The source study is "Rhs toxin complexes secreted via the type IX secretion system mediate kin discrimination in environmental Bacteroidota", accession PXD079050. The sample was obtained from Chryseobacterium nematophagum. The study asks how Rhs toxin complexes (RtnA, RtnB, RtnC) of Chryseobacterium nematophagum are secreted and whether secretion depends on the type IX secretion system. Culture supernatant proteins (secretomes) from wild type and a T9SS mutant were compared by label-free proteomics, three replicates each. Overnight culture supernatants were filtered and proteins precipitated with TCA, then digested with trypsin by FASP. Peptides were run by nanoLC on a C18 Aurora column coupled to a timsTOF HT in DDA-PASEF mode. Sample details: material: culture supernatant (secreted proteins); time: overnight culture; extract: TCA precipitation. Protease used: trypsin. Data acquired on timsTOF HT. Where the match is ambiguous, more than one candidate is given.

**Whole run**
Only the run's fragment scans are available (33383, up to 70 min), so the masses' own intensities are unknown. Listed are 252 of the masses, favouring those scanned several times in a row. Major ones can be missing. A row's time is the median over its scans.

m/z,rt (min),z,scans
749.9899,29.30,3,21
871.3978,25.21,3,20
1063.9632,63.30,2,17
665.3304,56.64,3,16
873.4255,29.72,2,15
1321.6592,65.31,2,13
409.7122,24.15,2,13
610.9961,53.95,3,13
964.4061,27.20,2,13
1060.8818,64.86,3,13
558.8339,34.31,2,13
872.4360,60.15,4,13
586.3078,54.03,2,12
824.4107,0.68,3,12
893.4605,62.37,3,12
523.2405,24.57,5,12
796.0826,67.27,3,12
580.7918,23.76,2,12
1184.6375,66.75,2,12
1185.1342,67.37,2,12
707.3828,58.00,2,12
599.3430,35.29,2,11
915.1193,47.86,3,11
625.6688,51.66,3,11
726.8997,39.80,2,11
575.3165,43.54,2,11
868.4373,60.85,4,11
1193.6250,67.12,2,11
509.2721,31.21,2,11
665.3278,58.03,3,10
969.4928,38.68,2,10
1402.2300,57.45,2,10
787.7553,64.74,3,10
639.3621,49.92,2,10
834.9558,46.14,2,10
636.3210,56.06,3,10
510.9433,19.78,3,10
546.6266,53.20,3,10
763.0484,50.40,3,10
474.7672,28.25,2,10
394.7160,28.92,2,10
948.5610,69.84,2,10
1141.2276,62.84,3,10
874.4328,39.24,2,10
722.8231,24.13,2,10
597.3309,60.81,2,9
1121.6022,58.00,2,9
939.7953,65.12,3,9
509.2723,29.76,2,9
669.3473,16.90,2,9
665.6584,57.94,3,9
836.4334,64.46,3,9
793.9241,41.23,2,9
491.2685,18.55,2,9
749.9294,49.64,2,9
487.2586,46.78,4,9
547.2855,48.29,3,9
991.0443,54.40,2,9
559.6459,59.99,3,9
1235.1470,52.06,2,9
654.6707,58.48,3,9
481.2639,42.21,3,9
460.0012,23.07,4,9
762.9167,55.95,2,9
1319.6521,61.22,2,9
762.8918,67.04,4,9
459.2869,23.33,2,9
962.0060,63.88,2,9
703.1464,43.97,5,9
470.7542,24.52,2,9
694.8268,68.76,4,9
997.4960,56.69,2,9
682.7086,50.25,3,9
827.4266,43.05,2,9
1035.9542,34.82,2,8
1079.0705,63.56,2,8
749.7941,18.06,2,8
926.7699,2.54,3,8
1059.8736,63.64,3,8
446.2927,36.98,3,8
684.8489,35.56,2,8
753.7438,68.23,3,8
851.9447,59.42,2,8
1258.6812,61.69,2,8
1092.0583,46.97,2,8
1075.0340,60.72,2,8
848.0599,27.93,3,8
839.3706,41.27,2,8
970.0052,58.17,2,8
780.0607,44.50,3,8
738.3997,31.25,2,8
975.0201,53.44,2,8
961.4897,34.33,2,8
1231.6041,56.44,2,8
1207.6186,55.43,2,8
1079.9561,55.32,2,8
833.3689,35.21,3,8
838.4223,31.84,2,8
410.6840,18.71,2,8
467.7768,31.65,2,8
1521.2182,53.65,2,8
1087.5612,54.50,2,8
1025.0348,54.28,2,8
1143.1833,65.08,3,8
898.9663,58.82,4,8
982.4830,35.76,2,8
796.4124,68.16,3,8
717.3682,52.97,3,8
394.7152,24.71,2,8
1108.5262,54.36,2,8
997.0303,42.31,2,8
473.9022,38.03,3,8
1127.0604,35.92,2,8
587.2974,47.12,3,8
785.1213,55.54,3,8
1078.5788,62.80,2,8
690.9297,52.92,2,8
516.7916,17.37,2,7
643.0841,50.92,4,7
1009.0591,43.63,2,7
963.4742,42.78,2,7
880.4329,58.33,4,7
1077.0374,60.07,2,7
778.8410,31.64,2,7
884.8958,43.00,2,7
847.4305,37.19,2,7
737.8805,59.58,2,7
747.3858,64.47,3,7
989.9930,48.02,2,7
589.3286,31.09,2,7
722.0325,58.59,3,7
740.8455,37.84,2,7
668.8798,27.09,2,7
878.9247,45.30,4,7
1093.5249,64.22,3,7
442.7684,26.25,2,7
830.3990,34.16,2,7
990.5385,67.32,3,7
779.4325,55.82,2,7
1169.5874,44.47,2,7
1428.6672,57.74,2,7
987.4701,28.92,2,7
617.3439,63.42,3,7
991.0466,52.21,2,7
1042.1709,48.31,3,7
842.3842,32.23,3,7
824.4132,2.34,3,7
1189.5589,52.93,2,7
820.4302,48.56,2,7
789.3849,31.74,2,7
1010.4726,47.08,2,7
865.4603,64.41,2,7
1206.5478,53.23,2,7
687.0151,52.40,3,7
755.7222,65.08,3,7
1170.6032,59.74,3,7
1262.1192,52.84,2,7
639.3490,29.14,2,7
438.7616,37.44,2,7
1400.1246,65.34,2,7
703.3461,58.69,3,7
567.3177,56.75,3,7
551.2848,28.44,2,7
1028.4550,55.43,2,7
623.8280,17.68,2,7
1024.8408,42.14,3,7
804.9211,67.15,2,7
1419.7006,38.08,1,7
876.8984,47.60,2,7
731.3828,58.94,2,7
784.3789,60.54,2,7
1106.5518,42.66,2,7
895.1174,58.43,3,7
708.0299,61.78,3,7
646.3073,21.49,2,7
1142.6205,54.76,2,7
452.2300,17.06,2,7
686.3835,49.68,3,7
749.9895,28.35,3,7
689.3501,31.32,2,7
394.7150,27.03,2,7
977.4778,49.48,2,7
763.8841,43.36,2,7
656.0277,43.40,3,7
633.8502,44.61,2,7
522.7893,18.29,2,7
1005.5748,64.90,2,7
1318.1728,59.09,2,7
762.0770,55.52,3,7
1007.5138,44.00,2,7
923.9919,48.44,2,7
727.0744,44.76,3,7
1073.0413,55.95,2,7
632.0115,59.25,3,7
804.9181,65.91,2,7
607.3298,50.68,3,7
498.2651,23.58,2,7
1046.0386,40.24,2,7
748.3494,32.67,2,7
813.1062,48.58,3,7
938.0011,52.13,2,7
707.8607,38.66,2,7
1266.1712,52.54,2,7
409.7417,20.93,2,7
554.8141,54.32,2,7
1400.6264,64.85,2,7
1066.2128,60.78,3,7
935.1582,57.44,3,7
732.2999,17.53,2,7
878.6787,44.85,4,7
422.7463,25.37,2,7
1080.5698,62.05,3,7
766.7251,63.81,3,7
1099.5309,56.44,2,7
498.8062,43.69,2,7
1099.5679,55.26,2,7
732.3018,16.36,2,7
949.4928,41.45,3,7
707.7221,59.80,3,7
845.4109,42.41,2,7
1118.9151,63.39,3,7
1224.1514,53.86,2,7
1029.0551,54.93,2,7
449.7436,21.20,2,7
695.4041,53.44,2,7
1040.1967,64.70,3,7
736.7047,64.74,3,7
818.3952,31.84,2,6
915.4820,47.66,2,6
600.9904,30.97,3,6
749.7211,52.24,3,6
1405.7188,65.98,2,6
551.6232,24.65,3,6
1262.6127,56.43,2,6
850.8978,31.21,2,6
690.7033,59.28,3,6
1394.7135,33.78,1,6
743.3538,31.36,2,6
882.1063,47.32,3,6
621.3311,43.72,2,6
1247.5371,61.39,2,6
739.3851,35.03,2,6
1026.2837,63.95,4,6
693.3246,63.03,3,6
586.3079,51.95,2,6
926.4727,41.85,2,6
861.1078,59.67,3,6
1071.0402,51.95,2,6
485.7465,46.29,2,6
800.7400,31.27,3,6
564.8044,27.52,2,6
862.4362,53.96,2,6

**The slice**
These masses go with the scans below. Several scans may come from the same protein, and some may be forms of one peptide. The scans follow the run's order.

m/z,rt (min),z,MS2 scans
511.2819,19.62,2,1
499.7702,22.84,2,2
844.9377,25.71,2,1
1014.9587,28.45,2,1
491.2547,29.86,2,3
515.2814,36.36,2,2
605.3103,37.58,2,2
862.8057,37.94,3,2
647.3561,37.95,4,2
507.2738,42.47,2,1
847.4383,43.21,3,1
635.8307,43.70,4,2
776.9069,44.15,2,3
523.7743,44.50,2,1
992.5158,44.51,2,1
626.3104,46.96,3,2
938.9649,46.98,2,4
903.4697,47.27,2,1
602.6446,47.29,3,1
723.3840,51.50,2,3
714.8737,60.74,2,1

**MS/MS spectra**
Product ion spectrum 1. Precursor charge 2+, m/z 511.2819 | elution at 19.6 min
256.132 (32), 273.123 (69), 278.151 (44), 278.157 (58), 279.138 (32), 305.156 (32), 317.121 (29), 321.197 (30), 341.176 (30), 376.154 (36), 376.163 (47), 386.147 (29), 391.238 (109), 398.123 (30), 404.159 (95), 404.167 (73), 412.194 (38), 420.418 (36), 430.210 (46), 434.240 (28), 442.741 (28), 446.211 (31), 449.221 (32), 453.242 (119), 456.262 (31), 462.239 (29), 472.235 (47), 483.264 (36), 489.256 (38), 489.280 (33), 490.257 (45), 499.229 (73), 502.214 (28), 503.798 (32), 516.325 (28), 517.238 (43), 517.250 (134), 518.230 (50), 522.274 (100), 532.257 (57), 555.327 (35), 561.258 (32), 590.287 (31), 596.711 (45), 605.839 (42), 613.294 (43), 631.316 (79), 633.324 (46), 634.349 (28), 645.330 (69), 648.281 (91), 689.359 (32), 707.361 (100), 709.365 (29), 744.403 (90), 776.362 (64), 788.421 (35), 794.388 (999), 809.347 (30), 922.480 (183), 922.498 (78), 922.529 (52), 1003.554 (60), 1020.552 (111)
Peptide: VKSGQMIMK (confidence 99%)
Protein: YceI family protein (D1632_13960, A0A3M7L7F7)
Peak identities: 278.151 (y2+), 391.238 (y3+), 522.274 (y4+), 707.361 (y6+), 794.388 (y7+), 922.480 (y8+), 631.316 (b6+), 744.403 (b7+), 404.159 (internal SGQM), 430.210 (internal GQMI)

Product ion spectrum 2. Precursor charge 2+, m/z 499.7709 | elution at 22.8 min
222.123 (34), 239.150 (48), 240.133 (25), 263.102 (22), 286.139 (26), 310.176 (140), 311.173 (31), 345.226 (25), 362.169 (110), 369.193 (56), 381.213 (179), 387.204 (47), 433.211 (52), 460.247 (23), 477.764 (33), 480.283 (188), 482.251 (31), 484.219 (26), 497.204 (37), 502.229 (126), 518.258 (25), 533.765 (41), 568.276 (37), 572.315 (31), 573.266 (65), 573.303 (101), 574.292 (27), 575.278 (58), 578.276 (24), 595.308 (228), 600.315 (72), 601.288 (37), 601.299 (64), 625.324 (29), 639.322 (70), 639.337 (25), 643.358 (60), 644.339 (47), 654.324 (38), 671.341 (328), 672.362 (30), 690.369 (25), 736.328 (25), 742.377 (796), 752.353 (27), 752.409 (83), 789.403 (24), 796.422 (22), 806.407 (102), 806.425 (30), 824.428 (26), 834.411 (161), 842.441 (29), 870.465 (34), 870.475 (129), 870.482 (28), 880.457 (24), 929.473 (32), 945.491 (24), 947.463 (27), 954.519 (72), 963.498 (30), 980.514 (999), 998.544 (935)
Peptide: QKFDVAYK (confidence 99%)
Protein: YceI family protein (D1632_13960, A0A3M7L7F7)
Peak identities: 310.176 (y2+), 381.213 (y3+), 480.283 (y4+), 595.308 (y5+), 742.377 (y6+), 870.475 (y7+), 578.276 (y5-NH3+), 239.150 (b2-H2O+), 240.133 (b2-NH3+), 387.204 (b3-NH3+), 502.229 (b4-NH3+), 600.315 (b5-H2O+), 601.299 (b5-NH3+), 834.411 (b7-H2O+), 263.102 (internal FD), 286.139 (internal DVA), 362.169 (internal FDV), 433.211 (internal FDVA)

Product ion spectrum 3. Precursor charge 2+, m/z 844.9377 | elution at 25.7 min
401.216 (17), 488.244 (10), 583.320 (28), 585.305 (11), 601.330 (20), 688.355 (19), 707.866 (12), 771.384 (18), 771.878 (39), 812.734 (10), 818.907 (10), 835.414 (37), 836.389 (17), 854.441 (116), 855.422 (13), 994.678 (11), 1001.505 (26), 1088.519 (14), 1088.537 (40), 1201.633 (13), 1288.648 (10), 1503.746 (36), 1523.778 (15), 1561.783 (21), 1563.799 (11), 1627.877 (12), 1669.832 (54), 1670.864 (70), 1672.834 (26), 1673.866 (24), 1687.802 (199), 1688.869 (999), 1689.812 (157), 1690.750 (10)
Peptide: GKTNSISFPATVSHDK (confidence 99%)
Protein: YceI family protein (D1632_13960, A0A3M7L7F7)
Peak identities: 585.305 (y5+), 854.441 (y8+), 1001.505 (y9+), 1088.537 (y10+), 1201.633 (y11+), 1288.648 (y12+), 1503.746 (y14+), 401.216 (b4+), 488.244 (b5+), 601.330 (b6+), 688.355 (b7+), 771.878 (b15++), 583.320 (b6-H2O+), 1688.869 (precursor+)

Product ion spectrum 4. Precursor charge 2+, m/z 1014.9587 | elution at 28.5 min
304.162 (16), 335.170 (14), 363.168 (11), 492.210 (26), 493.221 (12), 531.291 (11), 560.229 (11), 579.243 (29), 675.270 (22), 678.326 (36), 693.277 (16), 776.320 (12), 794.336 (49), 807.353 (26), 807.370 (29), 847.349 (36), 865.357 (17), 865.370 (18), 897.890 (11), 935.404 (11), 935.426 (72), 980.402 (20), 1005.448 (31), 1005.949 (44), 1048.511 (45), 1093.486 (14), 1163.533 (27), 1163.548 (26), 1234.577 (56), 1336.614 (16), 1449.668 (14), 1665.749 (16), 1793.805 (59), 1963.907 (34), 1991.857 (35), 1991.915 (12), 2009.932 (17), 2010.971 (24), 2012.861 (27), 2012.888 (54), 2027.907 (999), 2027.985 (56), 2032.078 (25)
Peptide: AYGAESNTADLQEM(+15.99)NIER at M+1 (confidence 90%)
Protein: NAD(P)-dependent alcohol dehydrogenase (D1632_17115, A0A3M7L7U6)
Peak identities: 304.162 (y2+), 531.291 (y4+), 678.326 (y5+), 807.370 (y6+), 935.426 (y7+), 1048.511 (y8+), 1163.533 (y9+), 1234.577 (y10+), 1449.668 (y12+), 1665.749 (y14+), 1793.805 (y16+), 363.168 (b4+), 492.210 (b5+), 579.243 (b6+), 794.336 (b8+), 865.370 (b9+), 980.402 (b10+), 1093.486 (b11+), 675.270 (b7-H2O+), 776.320 (b8-H2O+), 335.170 (a4+), 1005.448 (precursor-H2O++), 1005.949 (precursor-NH3++), 2027.907 (precursor+)

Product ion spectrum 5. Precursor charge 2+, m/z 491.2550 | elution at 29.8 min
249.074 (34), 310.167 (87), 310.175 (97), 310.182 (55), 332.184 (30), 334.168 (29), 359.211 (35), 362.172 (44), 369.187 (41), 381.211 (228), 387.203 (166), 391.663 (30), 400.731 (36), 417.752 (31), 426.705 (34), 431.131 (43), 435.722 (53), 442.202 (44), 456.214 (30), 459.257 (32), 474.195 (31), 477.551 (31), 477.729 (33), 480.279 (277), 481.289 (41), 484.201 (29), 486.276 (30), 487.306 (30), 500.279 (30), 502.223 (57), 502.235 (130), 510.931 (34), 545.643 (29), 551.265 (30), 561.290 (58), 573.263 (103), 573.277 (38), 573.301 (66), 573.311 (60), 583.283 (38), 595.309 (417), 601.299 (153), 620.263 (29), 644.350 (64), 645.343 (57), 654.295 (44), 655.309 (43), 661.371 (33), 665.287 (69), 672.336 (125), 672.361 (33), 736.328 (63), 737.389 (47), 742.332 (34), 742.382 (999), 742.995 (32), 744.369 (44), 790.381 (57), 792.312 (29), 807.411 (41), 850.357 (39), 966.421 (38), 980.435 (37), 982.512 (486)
Against scan 2, this peptide measures about 17.03 Da lighter. The peaks in common include scan 2's y2+, y3+, y4+, y5+ and y6+.
Peptide: (-17.03)-QKFDVAYK (confidence 99%)
Protein: YceI family protein (D1632_13960, A0A3M7L7F7)
Peak identities: 310.175 (y2+), 381.211 (y3+), 480.279 (y4+), 595.309 (y5+), 742.382 (y6+), 387.203 (b3+), 502.235 (b4+), 601.299 (b5+), 672.336 (b6+), 369.187 (b3-H2O+), 583.283 (b5-H2O+), 655.309 (b6-NH3+), 359.211 (a3+), 573.301 (a5+), 362.172 (internal FDV)

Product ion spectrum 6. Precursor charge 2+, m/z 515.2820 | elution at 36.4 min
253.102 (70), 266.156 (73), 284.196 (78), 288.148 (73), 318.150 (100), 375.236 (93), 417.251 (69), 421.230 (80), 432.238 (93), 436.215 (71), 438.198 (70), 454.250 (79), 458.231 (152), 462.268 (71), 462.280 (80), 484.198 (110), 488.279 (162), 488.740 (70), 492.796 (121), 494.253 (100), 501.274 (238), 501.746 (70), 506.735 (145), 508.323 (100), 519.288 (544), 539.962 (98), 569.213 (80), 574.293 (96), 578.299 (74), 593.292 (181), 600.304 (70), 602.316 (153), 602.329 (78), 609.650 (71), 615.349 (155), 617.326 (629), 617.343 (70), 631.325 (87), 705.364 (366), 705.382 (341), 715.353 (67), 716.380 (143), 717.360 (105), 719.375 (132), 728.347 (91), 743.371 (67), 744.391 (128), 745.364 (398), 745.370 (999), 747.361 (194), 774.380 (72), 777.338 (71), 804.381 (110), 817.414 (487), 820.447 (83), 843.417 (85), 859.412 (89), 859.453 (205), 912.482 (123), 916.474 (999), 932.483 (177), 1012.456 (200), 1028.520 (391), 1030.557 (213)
Peptide: IGIEEALER (confidence 99%)
Protein: Large ribosomal subunit protein bL28 (rpmB, A0A3M7TIE0)
Peak identities: 417.251 (y3+), 488.279 (y4+), 617.326 (y5+), 859.453 (y7+), 916.474 (y8+), 284.196 (b3+), 600.304 (y5-NH3+), 728.347 (y6-H2O+), 421.230 (y7-H2O++)

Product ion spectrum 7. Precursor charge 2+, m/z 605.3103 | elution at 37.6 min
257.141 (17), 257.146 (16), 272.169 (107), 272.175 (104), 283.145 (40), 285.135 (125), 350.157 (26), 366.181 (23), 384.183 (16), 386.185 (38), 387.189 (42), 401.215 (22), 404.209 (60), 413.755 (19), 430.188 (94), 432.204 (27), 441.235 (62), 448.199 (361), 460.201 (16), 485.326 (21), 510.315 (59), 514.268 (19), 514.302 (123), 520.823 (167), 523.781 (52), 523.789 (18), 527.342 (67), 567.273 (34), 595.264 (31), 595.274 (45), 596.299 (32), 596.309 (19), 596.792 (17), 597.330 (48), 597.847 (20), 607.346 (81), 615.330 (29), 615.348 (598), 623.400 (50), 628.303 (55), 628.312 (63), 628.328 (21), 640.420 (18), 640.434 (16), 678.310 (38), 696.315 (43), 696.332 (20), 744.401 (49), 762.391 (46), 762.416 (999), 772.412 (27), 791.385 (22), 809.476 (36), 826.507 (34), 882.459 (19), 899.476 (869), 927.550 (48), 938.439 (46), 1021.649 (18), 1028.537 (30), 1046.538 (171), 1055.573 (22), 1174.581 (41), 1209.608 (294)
Peptide: YFHFTIEPR (confidence 99%)
Protein: DUF3575 domain-containing protein (D1632_17040, A0A3M7L974)
Peak identities: 272.169 (y2+), 401.215 (y3+), 514.302 (y4+), 615.348 (y5+), 762.416 (y6+), 899.476 (y7+), 1046.538 (y8+), 523.781 (y8++), 448.199 (b3+), 595.264 (b4+), 696.315 (b5+), 938.439 (b7+), 384.183 (y3-NH3+), 597.330 (y5-H2O+), 744.401 (y6-H2O+), 882.459 (y7-NH3+), 441.235 (y7-H2O++), 1028.537 (y8-H2O+), 430.188 (b3-H2O+), 678.310 (b5-H2O+), 791.385 (b6-H2O+), 283.145 (a2+), 567.273 (a4+), 596.299 (precursor-H2O++), 596.792 (precursor-NH3++), 1209.608 (precursor+), 257.141 (internal FH-CO), 285.135 (internal FH), 386.185 (internal HFT), 432.204 (internal FHF)

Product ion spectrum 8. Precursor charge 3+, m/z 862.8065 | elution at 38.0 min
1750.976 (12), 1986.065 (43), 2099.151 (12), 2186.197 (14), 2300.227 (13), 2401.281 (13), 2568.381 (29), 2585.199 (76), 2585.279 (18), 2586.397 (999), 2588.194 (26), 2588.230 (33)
Against scan 3, this peptide measures about 897.54 Da heavier. Shifted by that mass: that scan's y10+ to 1986.065 (y19+ here), y11+ to 2099.151 (y20+ here), y12+ to 2186.197 (y21+ here), y14+ to 2401.281 (y23+ here).
Peptide: GKTNSISFPATVSHDKGVISLVSNK (confidence 60%)
Protein: YceI family protein (D1632_13960, A0A3M7L7F7), if the peptide is right
Peak identities: 1986.065 (y19+), 2099.151 (y20+), 2186.197 (y21+), 2300.227 (y22+), 2401.281 (y23+), 2586.397 (precursor+)

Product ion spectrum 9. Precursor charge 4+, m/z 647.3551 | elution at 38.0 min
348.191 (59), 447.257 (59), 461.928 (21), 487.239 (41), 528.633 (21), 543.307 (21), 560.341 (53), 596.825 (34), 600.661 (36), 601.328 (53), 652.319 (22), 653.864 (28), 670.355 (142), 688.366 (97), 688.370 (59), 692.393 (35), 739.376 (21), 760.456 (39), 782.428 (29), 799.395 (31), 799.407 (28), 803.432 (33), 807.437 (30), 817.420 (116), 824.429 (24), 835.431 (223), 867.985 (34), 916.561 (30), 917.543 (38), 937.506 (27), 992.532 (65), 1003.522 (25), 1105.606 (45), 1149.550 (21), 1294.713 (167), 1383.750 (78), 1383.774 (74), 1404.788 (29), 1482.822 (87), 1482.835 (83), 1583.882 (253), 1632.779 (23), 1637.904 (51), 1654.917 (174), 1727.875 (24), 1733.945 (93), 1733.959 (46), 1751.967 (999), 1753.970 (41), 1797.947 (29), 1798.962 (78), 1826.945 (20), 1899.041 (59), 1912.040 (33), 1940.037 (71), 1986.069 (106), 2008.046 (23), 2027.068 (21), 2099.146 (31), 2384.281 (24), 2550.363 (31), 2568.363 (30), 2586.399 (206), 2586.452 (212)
Relative to scan 3, the neutral mass is about 897.53 Da heavier. The peaks in common include scan 3's b6+ and b7+. Shifted by that mass: that scan's y5+ to 1482.822 (y14+ here), y8+ to 1751.967 (y17+ here), y9+ to 1899.041 (y18+ here), y10+ to 1986.069 (y19+ here), y11+ to 2099.146 (y20+ here).
Peptide: GKTNSISFPATVSHDKGVISLVSNK (confidence 99%)
Protein: YceI family protein (D1632_13960, A0A3M7L7F7)
Peak identities: 348.191 (y3+), 447.257 (y4+), 560.341 (y5+), 760.456 (y7+), 916.561 (y9+), 1383.750 (y13+), 692.393 (y13++), 461.928 (y13+++), 1482.822 (y14+), 1583.882 (y15+), 528.633 (y15+++), 1654.917 (y16+), 1751.967 (y17+), 1899.041 (y18+), 1986.069 (y19+), 2099.146 (y20+), 601.328 (b6+), 688.366 (b7+), 835.431 (b8+), 1003.522 (b10+), 1727.875 (b17+), 1826.945 (b18+), 1940.037 (b19+), 2027.068 (b20+), 543.307 (y5-NH3+), 1637.904 (y16-NH3+), 1733.959 (y17-H2O+), 867.985 (y17-NH3++), 2384.281 (y23-NH3+), 670.355 (b7-H2O+), 817.420 (b8-H2O+), 807.437 (a8+), 1912.040 (a19+), 2586.399 (precursor+)

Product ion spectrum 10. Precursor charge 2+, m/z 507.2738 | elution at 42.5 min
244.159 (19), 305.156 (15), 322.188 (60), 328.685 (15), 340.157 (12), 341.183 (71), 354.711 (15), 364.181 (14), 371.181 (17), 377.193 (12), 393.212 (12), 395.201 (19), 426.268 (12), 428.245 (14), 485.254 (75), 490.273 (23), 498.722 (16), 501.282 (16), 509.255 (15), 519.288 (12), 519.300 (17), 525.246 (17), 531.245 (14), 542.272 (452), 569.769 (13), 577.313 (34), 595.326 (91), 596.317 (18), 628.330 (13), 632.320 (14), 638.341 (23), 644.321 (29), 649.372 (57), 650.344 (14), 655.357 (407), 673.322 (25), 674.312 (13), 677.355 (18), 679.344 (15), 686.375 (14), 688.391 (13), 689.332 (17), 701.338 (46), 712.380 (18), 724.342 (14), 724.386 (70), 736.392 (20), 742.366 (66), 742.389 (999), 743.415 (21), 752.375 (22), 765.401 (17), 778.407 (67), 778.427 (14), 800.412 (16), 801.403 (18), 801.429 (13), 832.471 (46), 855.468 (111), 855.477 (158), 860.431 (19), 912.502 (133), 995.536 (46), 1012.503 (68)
Peptide: TGLSLGYRF (confidence 99%)
Protein: DUF3575 domain-containing protein (D1632_17040, A0A3M7L974)
Peak identities: 322.188 (y2+), 485.254 (y3+), 542.272 (y4+), 655.357 (y5+), 742.389 (y6+), 855.468 (y7+), 428.245 (y7++), 912.502 (y8+), 305.156 (y2-NH3+), 525.246 (y4-NH3+), 638.341 (y5-NH3+), 724.386 (y6-H2O+), 341.183 (b4-H2O+), 377.193 (internal GYR)

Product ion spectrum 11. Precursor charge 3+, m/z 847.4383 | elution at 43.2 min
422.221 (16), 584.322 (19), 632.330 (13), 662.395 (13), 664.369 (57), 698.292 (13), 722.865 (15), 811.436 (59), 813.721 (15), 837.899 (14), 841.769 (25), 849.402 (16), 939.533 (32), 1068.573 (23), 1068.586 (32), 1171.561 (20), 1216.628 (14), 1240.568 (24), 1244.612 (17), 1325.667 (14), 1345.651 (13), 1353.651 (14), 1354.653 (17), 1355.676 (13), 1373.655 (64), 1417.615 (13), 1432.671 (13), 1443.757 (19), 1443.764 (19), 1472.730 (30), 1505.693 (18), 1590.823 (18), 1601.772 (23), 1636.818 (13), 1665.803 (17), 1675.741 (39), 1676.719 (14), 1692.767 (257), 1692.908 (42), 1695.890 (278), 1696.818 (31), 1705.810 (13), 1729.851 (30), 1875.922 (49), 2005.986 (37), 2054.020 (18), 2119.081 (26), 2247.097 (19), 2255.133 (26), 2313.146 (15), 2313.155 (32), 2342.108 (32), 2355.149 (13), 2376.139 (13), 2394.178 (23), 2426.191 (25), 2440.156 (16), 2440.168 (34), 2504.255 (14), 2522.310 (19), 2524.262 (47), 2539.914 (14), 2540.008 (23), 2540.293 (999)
Peptide: LNGHLKN(+0.98)GDFFEVEKFPTATFK (confidence 90%)
Protein: YceI family protein (D1632_13960, A0A3M7L7F7)
Peak identities: 664.369 (y6+), 811.436 (y7+), 939.533 (y8+), 1068.573 (y9+), 584.322 (y10++), 1443.757 (y12+), 1590.823 (y13+), 2005.986 (y17+), 2119.081 (y18+), 2313.155 (y20+), 422.221 (b4+), 1244.612 (b11+), 1373.655 (b12+), 1472.730 (b13+), 1601.772 (b14+), 1729.851 (b15+), 2247.097 (b20+), 2394.178 (b21+), 2376.139 (b21-H2O+), 1345.651 (a12+), 841.769 (precursor-NH3+++), 2540.293 (precursor+)

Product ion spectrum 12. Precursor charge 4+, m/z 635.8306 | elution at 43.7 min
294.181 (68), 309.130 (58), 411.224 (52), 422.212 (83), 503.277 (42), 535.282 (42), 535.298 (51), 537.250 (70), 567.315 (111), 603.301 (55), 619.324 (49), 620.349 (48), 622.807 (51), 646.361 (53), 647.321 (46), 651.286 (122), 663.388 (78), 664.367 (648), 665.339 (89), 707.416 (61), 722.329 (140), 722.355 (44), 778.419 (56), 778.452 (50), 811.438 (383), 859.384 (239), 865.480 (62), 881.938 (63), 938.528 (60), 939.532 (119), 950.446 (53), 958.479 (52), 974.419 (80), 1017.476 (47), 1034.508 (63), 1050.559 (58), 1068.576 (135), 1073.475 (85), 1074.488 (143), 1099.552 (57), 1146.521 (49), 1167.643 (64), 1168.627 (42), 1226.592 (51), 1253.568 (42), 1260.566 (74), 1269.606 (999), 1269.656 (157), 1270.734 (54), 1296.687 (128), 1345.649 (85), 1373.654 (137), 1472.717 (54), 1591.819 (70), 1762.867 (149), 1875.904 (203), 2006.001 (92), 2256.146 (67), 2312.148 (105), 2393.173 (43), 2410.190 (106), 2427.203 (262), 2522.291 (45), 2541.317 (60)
The same neutral mass as scan 11, at another charge and at about the same time. Shared peaks include that scan's b4+, b12+, b13+, y6+, y7+, y8+, y9+ and y17+.
Peptide: LNGHLKN(+0.98)GDFFEVEKFPTATFK (confidence 95%)
Protein: YceI family protein (D1632_13960, A0A3M7L7F7)
Peak identities: 294.181 (y2+), 567.315 (y5+), 664.367 (y6+), 811.438 (y7+), 939.532 (y8+), 1068.576 (y9+), 1167.643 (y10+), 1296.687 (y11+), 1762.867 (y15+), 881.938 (y15++), 2006.001 (y17+), 2256.146 (y19+), 2427.203 (y21+), 422.212 (b4+), 535.298 (b5+), 663.388 (b6+), 778.419 (b7+), 622.807 (b11++), 1373.654 (b12+), 1472.717 (b13+), 1050.559 (y9-H2O+), 2410.190 (y21-NH3+), 646.361 (b6-NH3+), 1226.592 (b11-H2O+), 1345.649 (a12+), 309.130 (internal NGH)

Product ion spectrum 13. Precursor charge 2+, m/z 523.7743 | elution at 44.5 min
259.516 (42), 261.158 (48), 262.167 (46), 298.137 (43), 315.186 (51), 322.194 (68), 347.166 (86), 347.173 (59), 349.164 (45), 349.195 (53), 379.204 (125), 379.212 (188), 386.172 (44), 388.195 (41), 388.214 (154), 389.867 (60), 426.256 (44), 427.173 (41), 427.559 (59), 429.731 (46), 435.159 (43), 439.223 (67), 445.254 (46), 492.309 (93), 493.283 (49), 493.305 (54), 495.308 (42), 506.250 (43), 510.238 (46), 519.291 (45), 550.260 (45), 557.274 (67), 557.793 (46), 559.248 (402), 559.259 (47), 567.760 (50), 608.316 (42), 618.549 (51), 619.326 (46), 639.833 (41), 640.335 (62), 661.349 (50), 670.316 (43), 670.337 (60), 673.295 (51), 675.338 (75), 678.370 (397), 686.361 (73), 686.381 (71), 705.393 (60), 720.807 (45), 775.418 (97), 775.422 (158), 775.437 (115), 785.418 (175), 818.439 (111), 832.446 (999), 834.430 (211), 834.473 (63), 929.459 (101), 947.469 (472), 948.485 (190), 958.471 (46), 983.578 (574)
Peptide: VDGPWLGFR (confidence 99%)
Protein: DUF3575 domain-containing protein (D1632_17040, A0A3M7L974)
Peak identities: 379.212 (y3+), 678.370 (y5+), 775.422 (y6+), 388.214 (y6++), 832.446 (y7+), 947.469 (y8+), 661.349 (y5-NH3+), 929.459 (y8-H2O+)

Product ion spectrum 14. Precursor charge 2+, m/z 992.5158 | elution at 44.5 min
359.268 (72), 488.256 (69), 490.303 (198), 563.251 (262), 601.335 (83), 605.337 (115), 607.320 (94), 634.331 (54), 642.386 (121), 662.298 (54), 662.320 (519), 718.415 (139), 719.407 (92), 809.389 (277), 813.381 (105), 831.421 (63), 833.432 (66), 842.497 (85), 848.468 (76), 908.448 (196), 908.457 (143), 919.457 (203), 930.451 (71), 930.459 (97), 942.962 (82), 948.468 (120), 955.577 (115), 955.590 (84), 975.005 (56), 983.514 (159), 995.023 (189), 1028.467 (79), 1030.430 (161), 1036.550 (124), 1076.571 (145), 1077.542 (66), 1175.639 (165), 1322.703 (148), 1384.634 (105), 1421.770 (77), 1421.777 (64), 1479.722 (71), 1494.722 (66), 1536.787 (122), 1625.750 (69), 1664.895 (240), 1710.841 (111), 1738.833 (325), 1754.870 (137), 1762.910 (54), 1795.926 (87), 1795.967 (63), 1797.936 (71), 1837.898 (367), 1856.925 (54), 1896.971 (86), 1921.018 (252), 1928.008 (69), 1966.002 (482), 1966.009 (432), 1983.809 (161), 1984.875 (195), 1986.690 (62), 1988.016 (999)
Peptide: STMKDVFVKDDIDMLVK (confidence 99%)
Protein: YceI family protein (D1632_13960, A0A3M7L7F7)
Peak identities: 359.268 (y3+), 490.303 (y4+), 605.337 (y5+), 718.415 (y6+), 833.432 (y7+), 948.468 (y8+), 1076.571 (y9+), 1175.639 (y10+), 1322.703 (y11+), 1421.770 (y12+), 1536.787 (y13+), 1664.895 (y14+), 1795.926 (y15+), 1896.971 (y16+), 563.251 (b5+), 662.320 (b6+), 809.389 (b7+), 908.457 (b8+), 1036.550 (b9+), 1494.722 (b13+), 1625.750 (b14+), 813.381 (b14++), 1738.833 (b15+), 1837.898 (b16+), 919.457 (b16++), 930.459 (y8-H2O+), 1710.841 (a15+), 983.514 (precursor-H2O++)
Likely also present: VMKEIDEEYQLGLFDR (2+, m/z 992.99): 488.256 (b4+), 601.335 (b5+), 607.320 (y5+), 848.468 (y7+), 1384.634 (y11+), 1754.870 (y14+)

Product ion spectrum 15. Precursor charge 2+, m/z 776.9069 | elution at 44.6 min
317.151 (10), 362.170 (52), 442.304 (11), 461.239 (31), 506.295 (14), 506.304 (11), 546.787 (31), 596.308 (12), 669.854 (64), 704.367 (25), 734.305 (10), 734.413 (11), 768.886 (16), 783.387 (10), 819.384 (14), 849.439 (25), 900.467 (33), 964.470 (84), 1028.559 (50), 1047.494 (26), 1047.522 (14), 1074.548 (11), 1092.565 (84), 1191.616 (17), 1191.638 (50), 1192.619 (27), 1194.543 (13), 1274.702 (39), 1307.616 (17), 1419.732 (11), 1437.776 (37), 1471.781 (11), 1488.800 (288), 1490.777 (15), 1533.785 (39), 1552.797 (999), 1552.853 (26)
Peptide: DVFVKDDIDM(+15.99)LVK (confidence 99%)
Protein: YceI family protein (D1632_13960, A0A3M7L7F7)
Peak identities: 506.304 (y4+), 734.413 (y6+), 849.439 (y7+), 964.470 (y8+), 1092.565 (y9+), 546.787 (y9++), 1191.638 (y10+), 596.308 (y10++), 669.854 (y11++), 1437.776 (y12+), 362.170 (b3+), 461.239 (b4+), 704.367 (b6+), 819.384 (b7+), 1047.494 (b9+), 1194.543 (b10+), 1307.616 (b11+), 442.304 (y4-CH4SO+), 900.467 (y8-CH4SO+), 1028.559 (y9-CH4SO+), 1074.548 (y9-H2O+), 1274.702 (y11-CH4SO+), 1419.732 (y12-H2O+), 1552.797 (precursor+)

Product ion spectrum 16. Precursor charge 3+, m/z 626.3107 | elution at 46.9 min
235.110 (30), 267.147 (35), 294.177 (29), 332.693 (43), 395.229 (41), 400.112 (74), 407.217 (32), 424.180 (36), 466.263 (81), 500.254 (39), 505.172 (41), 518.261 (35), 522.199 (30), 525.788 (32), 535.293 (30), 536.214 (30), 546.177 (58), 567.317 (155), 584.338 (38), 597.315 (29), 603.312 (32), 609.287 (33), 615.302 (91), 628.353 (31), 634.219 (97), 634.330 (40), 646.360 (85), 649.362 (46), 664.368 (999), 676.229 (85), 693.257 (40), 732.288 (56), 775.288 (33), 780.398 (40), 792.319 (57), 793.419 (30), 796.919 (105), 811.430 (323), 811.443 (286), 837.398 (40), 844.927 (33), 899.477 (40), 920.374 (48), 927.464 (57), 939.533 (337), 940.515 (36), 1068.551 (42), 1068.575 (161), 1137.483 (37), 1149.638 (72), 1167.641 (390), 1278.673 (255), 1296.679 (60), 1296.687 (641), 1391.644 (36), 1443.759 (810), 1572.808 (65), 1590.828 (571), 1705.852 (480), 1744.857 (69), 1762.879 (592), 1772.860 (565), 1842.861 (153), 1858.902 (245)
Relative to scan 11, this peptide measures about 663.38 Da lighter. Shared peaks include scan 11's y6+, y7+, y8+, y9+, y12+ and y13+.
Peptide: NGDFFEVEKFPTATFK (confidence 99%)
Protein: YceI family protein (D1632_13960, A0A3M7L7F7)
Peak identities: 294.177 (y2+), 395.229 (y3+), 466.263 (y4+), 567.317 (y5+), 664.368 (y6+), 332.693 (y6++), 811.430 (y7+), 939.533 (y8+), 1068.575 (y9+), 1167.641 (y10+), 1296.687 (y11+), 1443.759 (y12+), 1590.828 (y13+), 1705.852 (y14+), 1762.879 (y15+), 646.360 (y6-H2O+), 793.419 (y7-H2O+), 525.788 (y9-H2O++), 1149.638 (y10-H2O+), 1278.673 (y11-H2O+), 1572.808 (y13-H2O+), 844.927 (y14-NH3++), 1744.857 (y15-H2O+), 693.257 (b6-NH3+), 792.319 (b7-NH3+), 920.374 (b8-H2O+), 518.261 (internal PTATF)

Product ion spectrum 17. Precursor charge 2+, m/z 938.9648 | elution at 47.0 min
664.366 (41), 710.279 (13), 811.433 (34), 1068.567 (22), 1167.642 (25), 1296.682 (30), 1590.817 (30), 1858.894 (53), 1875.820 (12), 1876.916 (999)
The same neutral mass as scan 16, at another charge and at about the same time. The peaks in common include that scan's y6+, y7+, y9+, y10+, y11+ and y13+.
Peptide: NGDFFEVEKFPTATFK (confidence 90%)
Protein: YceI family protein (D1632_13960, A0A3M7L7F7)
Peak identities: 664.366 (y6+), 811.433 (y7+), 1068.567 (y9+), 1167.642 (y10+), 1296.682 (y11+), 1590.817 (y13+), 710.279 (b6+), 1876.916 (precursor+)

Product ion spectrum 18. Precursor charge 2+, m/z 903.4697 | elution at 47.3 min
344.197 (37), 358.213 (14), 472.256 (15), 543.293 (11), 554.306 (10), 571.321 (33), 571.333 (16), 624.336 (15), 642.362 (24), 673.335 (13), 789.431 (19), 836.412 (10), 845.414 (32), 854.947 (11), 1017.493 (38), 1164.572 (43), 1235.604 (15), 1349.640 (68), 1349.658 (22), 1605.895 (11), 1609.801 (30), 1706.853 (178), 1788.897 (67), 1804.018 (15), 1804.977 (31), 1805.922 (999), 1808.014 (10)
Peptide: VPFINAFLNNEDEKR (confidence 99%)
Protein: DUF3575 domain-containing protein (D1632_17040, A0A3M7L974)
Peak identities: 1017.493 (y8+), 1164.572 (y9+), 1235.604 (y10+), 1349.640 (y11+), 1609.801 (y13+), 1706.853 (y14+), 344.197 (b3+), 571.321 (b5+), 642.362 (b6+), 789.431 (b7+), 845.414 (y14-NH3++), 1805.922 (precursor+), 358.213 (internal PFI), 472.256 (internal PFIN), 543.293 (internal PFINA)

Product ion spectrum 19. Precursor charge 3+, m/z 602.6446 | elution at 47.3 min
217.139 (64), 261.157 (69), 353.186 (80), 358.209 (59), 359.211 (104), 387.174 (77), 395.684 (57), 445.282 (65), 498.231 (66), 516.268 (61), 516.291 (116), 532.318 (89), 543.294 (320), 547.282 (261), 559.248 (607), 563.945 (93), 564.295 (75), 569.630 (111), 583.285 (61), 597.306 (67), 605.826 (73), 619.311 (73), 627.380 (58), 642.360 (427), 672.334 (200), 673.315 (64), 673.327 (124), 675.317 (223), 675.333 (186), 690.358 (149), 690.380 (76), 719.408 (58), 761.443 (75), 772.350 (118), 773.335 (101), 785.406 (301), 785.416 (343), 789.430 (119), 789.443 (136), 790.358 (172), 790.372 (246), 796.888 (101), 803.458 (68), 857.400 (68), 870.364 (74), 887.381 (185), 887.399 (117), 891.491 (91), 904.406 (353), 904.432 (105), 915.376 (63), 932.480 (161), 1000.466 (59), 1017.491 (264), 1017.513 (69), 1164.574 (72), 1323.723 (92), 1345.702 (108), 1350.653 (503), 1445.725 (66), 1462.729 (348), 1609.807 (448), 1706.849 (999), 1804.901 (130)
Same neutral mass as scan 18, in a different charge state and at about the same time. Recurring here: scan 18's b6+, b7+, y8+, y9+, y13+ and y14+.
Peptide: VPFINAFLNNEDEKR (confidence 99%)
Protein: DUF3575 domain-containing protein (D1632_17040, A0A3M7L974)
Peak identities: 547.282 (y4+), 790.372 (y6+), 395.684 (y6++), 904.406 (y7+), 1017.491 (y8+), 1164.574 (y9+), 675.333 (y11++), 1462.729 (y12+), 1609.807 (y13+), 1706.849 (y14+), 642.360 (b6+), 789.430 (b7+), 772.350 (y6-H2O+), 773.335 (y6-NH3+), 387.174 (y6-NH3++), 887.381 (y7-NH3+), 1000.466 (y8-NH3+), 1445.725 (y12-NH3+), 796.888 (y13-NH3++), 261.157 (internal FI), 543.294 (internal PFINA), 690.358 (internal PFINAF)

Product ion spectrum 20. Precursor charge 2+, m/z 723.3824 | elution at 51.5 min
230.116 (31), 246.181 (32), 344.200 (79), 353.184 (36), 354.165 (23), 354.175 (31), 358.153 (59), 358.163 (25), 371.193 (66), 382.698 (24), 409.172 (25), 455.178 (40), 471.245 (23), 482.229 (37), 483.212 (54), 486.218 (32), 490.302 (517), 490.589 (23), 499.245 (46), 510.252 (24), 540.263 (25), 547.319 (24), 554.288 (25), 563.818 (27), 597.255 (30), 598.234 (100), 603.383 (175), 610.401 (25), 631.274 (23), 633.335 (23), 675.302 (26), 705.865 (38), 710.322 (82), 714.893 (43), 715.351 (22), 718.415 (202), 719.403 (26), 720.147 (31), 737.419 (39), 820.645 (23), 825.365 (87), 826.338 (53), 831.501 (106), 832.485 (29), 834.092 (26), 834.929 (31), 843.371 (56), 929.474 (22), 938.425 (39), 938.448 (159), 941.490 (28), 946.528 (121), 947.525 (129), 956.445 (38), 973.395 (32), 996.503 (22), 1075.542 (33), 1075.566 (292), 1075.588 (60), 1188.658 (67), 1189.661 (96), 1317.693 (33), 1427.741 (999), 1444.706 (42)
Peptide: QEIEDLDIPFVK (confidence 99%)
Protein: DUF3575 domain-containing protein (D1632_17040, A0A3M7L974)
Peak identities: 246.181 (y2+), 490.302 (y4+), 603.383 (y5+), 718.415 (y6+), 831.501 (y7+), 946.528 (y8+), 1075.566 (y9+), 1188.658 (y10+), 1317.693 (y11+), 371.193 (b3+), 843.371 (b7+), 956.445 (b8+), 353.184 (b3-H2O+), 354.165 (b3-NH3+), 482.229 (b4-H2O+), 483.212 (b4-NH3+), 597.255 (b5-H2O+), 598.234 (b5-NH3+), 825.365 (b7-H2O+), 826.338 (b7-NH3+), 938.448 (b8-H2O+), 230.116 (a2+), 358.163 (internal IED), 471.245 (internal IEDL), 947.525 (y8+ 13C), 1189.661 (y10+ 13C)

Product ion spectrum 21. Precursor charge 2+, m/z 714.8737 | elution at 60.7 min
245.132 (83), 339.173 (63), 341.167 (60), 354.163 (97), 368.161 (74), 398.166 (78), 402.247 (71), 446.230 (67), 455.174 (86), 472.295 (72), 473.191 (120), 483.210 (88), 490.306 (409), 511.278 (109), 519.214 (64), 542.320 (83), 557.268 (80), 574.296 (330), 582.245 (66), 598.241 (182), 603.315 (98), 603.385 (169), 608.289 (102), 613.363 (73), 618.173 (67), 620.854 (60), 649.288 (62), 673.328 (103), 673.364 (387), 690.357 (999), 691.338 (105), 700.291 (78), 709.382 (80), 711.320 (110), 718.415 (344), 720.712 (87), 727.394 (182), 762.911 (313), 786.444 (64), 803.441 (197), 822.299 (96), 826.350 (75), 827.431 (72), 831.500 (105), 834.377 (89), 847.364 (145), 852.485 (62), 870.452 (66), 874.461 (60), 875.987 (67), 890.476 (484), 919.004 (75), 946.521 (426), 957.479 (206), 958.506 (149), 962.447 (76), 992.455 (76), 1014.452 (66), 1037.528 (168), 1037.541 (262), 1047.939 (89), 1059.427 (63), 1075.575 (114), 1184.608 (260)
Compared with scan 20, this peptide measures about 17.02 Da lighter. The peaks in common include that scan's y4+, y5+, y6+, y7+, y8+ and y9+. Shifted by that mass: that scan's b7+ to 826.350.
Peptide: (-17.03)-QEIEDLDIPFVK (confidence 99%)
Protein: DUF3575 domain-containing protein (D1632_17040, A0A3M7L974)
Peak identities: 490.306 (y4+), 603.385 (y5+), 718.415 (y6+), 831.500 (y7+), 946.521 (y8+), 1075.575 (y9+), 354.163 (b3+), 483.210 (b4+), 598.241 (b5+), 711.320 (b6+), 826.350 (b7+), 472.295 (y4-H2O+), 473.191 (internal EDLD)

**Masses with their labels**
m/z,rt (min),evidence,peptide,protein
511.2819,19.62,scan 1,VKSGQMIMK,YceI family protein (A0A3M7L7F7)
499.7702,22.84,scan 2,QKFDVAYK,YceI family protein (A0A3M7L7F7)
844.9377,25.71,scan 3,GKTNSISFPATVSHDK,YceI family protein (A0A3M7L7F7)
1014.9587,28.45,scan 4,AYGAESNTADLQEM(+15.99)NIER at M+1,NAD(P)-dependent alcohol dehydrogenase (A0A3M7L7U6)
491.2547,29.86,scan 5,(-17.03)-QKFDVAYK,YceI family protein (A0A3M7L7F7)
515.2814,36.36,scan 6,IGIEEALER,rpmB
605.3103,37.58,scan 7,YFHFTIEPR,DUF3575 domain-containing protein (A0A3M7L974)
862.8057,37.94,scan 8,GKTNSISFPATVSHDKGVISLVSNK (uncertain),"YceI family protein (A0A3M7L7F7), if the peptide is right"
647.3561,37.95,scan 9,GKTNSISFPATVSHDKGVISLVSNK,YceI family protein (A0A3M7L7F7)
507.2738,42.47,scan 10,TGLSLGYRF,DUF3575 domain-containing protein (A0A3M7L974)
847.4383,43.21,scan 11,LNGHLKN(+0.98)GDFFEVEKFPTATFK,YceI family protein (A0A3M7L7F7)
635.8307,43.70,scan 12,LNGHLKN(+0.98)GDFFEVEKFPTATFK,YceI family protein (A0A3M7L7F7)
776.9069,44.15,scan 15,DVFVKDDIDM(+15.99)LVK,YceI family protein (A0A3M7L7F7)
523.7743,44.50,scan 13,VDGPWLGFR,DUF3575 domain-containing protein (A0A3M7L974)
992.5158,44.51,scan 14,STMKDVFVKDDIDMLVK,YceI family protein (A0A3M7L7F7)
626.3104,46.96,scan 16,NGDFFEVEKFPTATFK,YceI family protein (A0A3M7L7F7)
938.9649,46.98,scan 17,NGDFFEVEKFPTATFK,YceI family protein (A0A3M7L7F7)
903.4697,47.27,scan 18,VPFINAFLNNEDEKR,DUF3575 domain-containing protein (A0A3M7L974)
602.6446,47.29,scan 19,VPFINAFLNNEDEKR,DUF3575 domain-containing protein (A0A3M7L974)
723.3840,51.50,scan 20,QEIEDLDIPFVK,DUF3575 domain-containing protein (A0A3M7L974)
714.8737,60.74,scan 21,(-17.03)-QEIEDLDIPFVK,DUF3575 domain-containing protein (A0A3M7L974)

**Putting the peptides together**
- Scans 1, 2, 3, 5, 9, 11, 12, 14, 15, 16 and 17: 8 peptides of YceI family protein (D1632_13960, A0A3M7L7F7). These scans cover residues 48-56, 85-106, 130-154 and 160-184 of its 188 residues. Scan 8 may belong here too.
- Scans 7, 10, 13, 18, 19, 20 and 21: 5 peptides of DUF3575 domain-containing protein (D1632_17040, A0A3M7L974). These scans cover residues 71-85, 93-101, 210-221 and 235-252 of its 252 residues.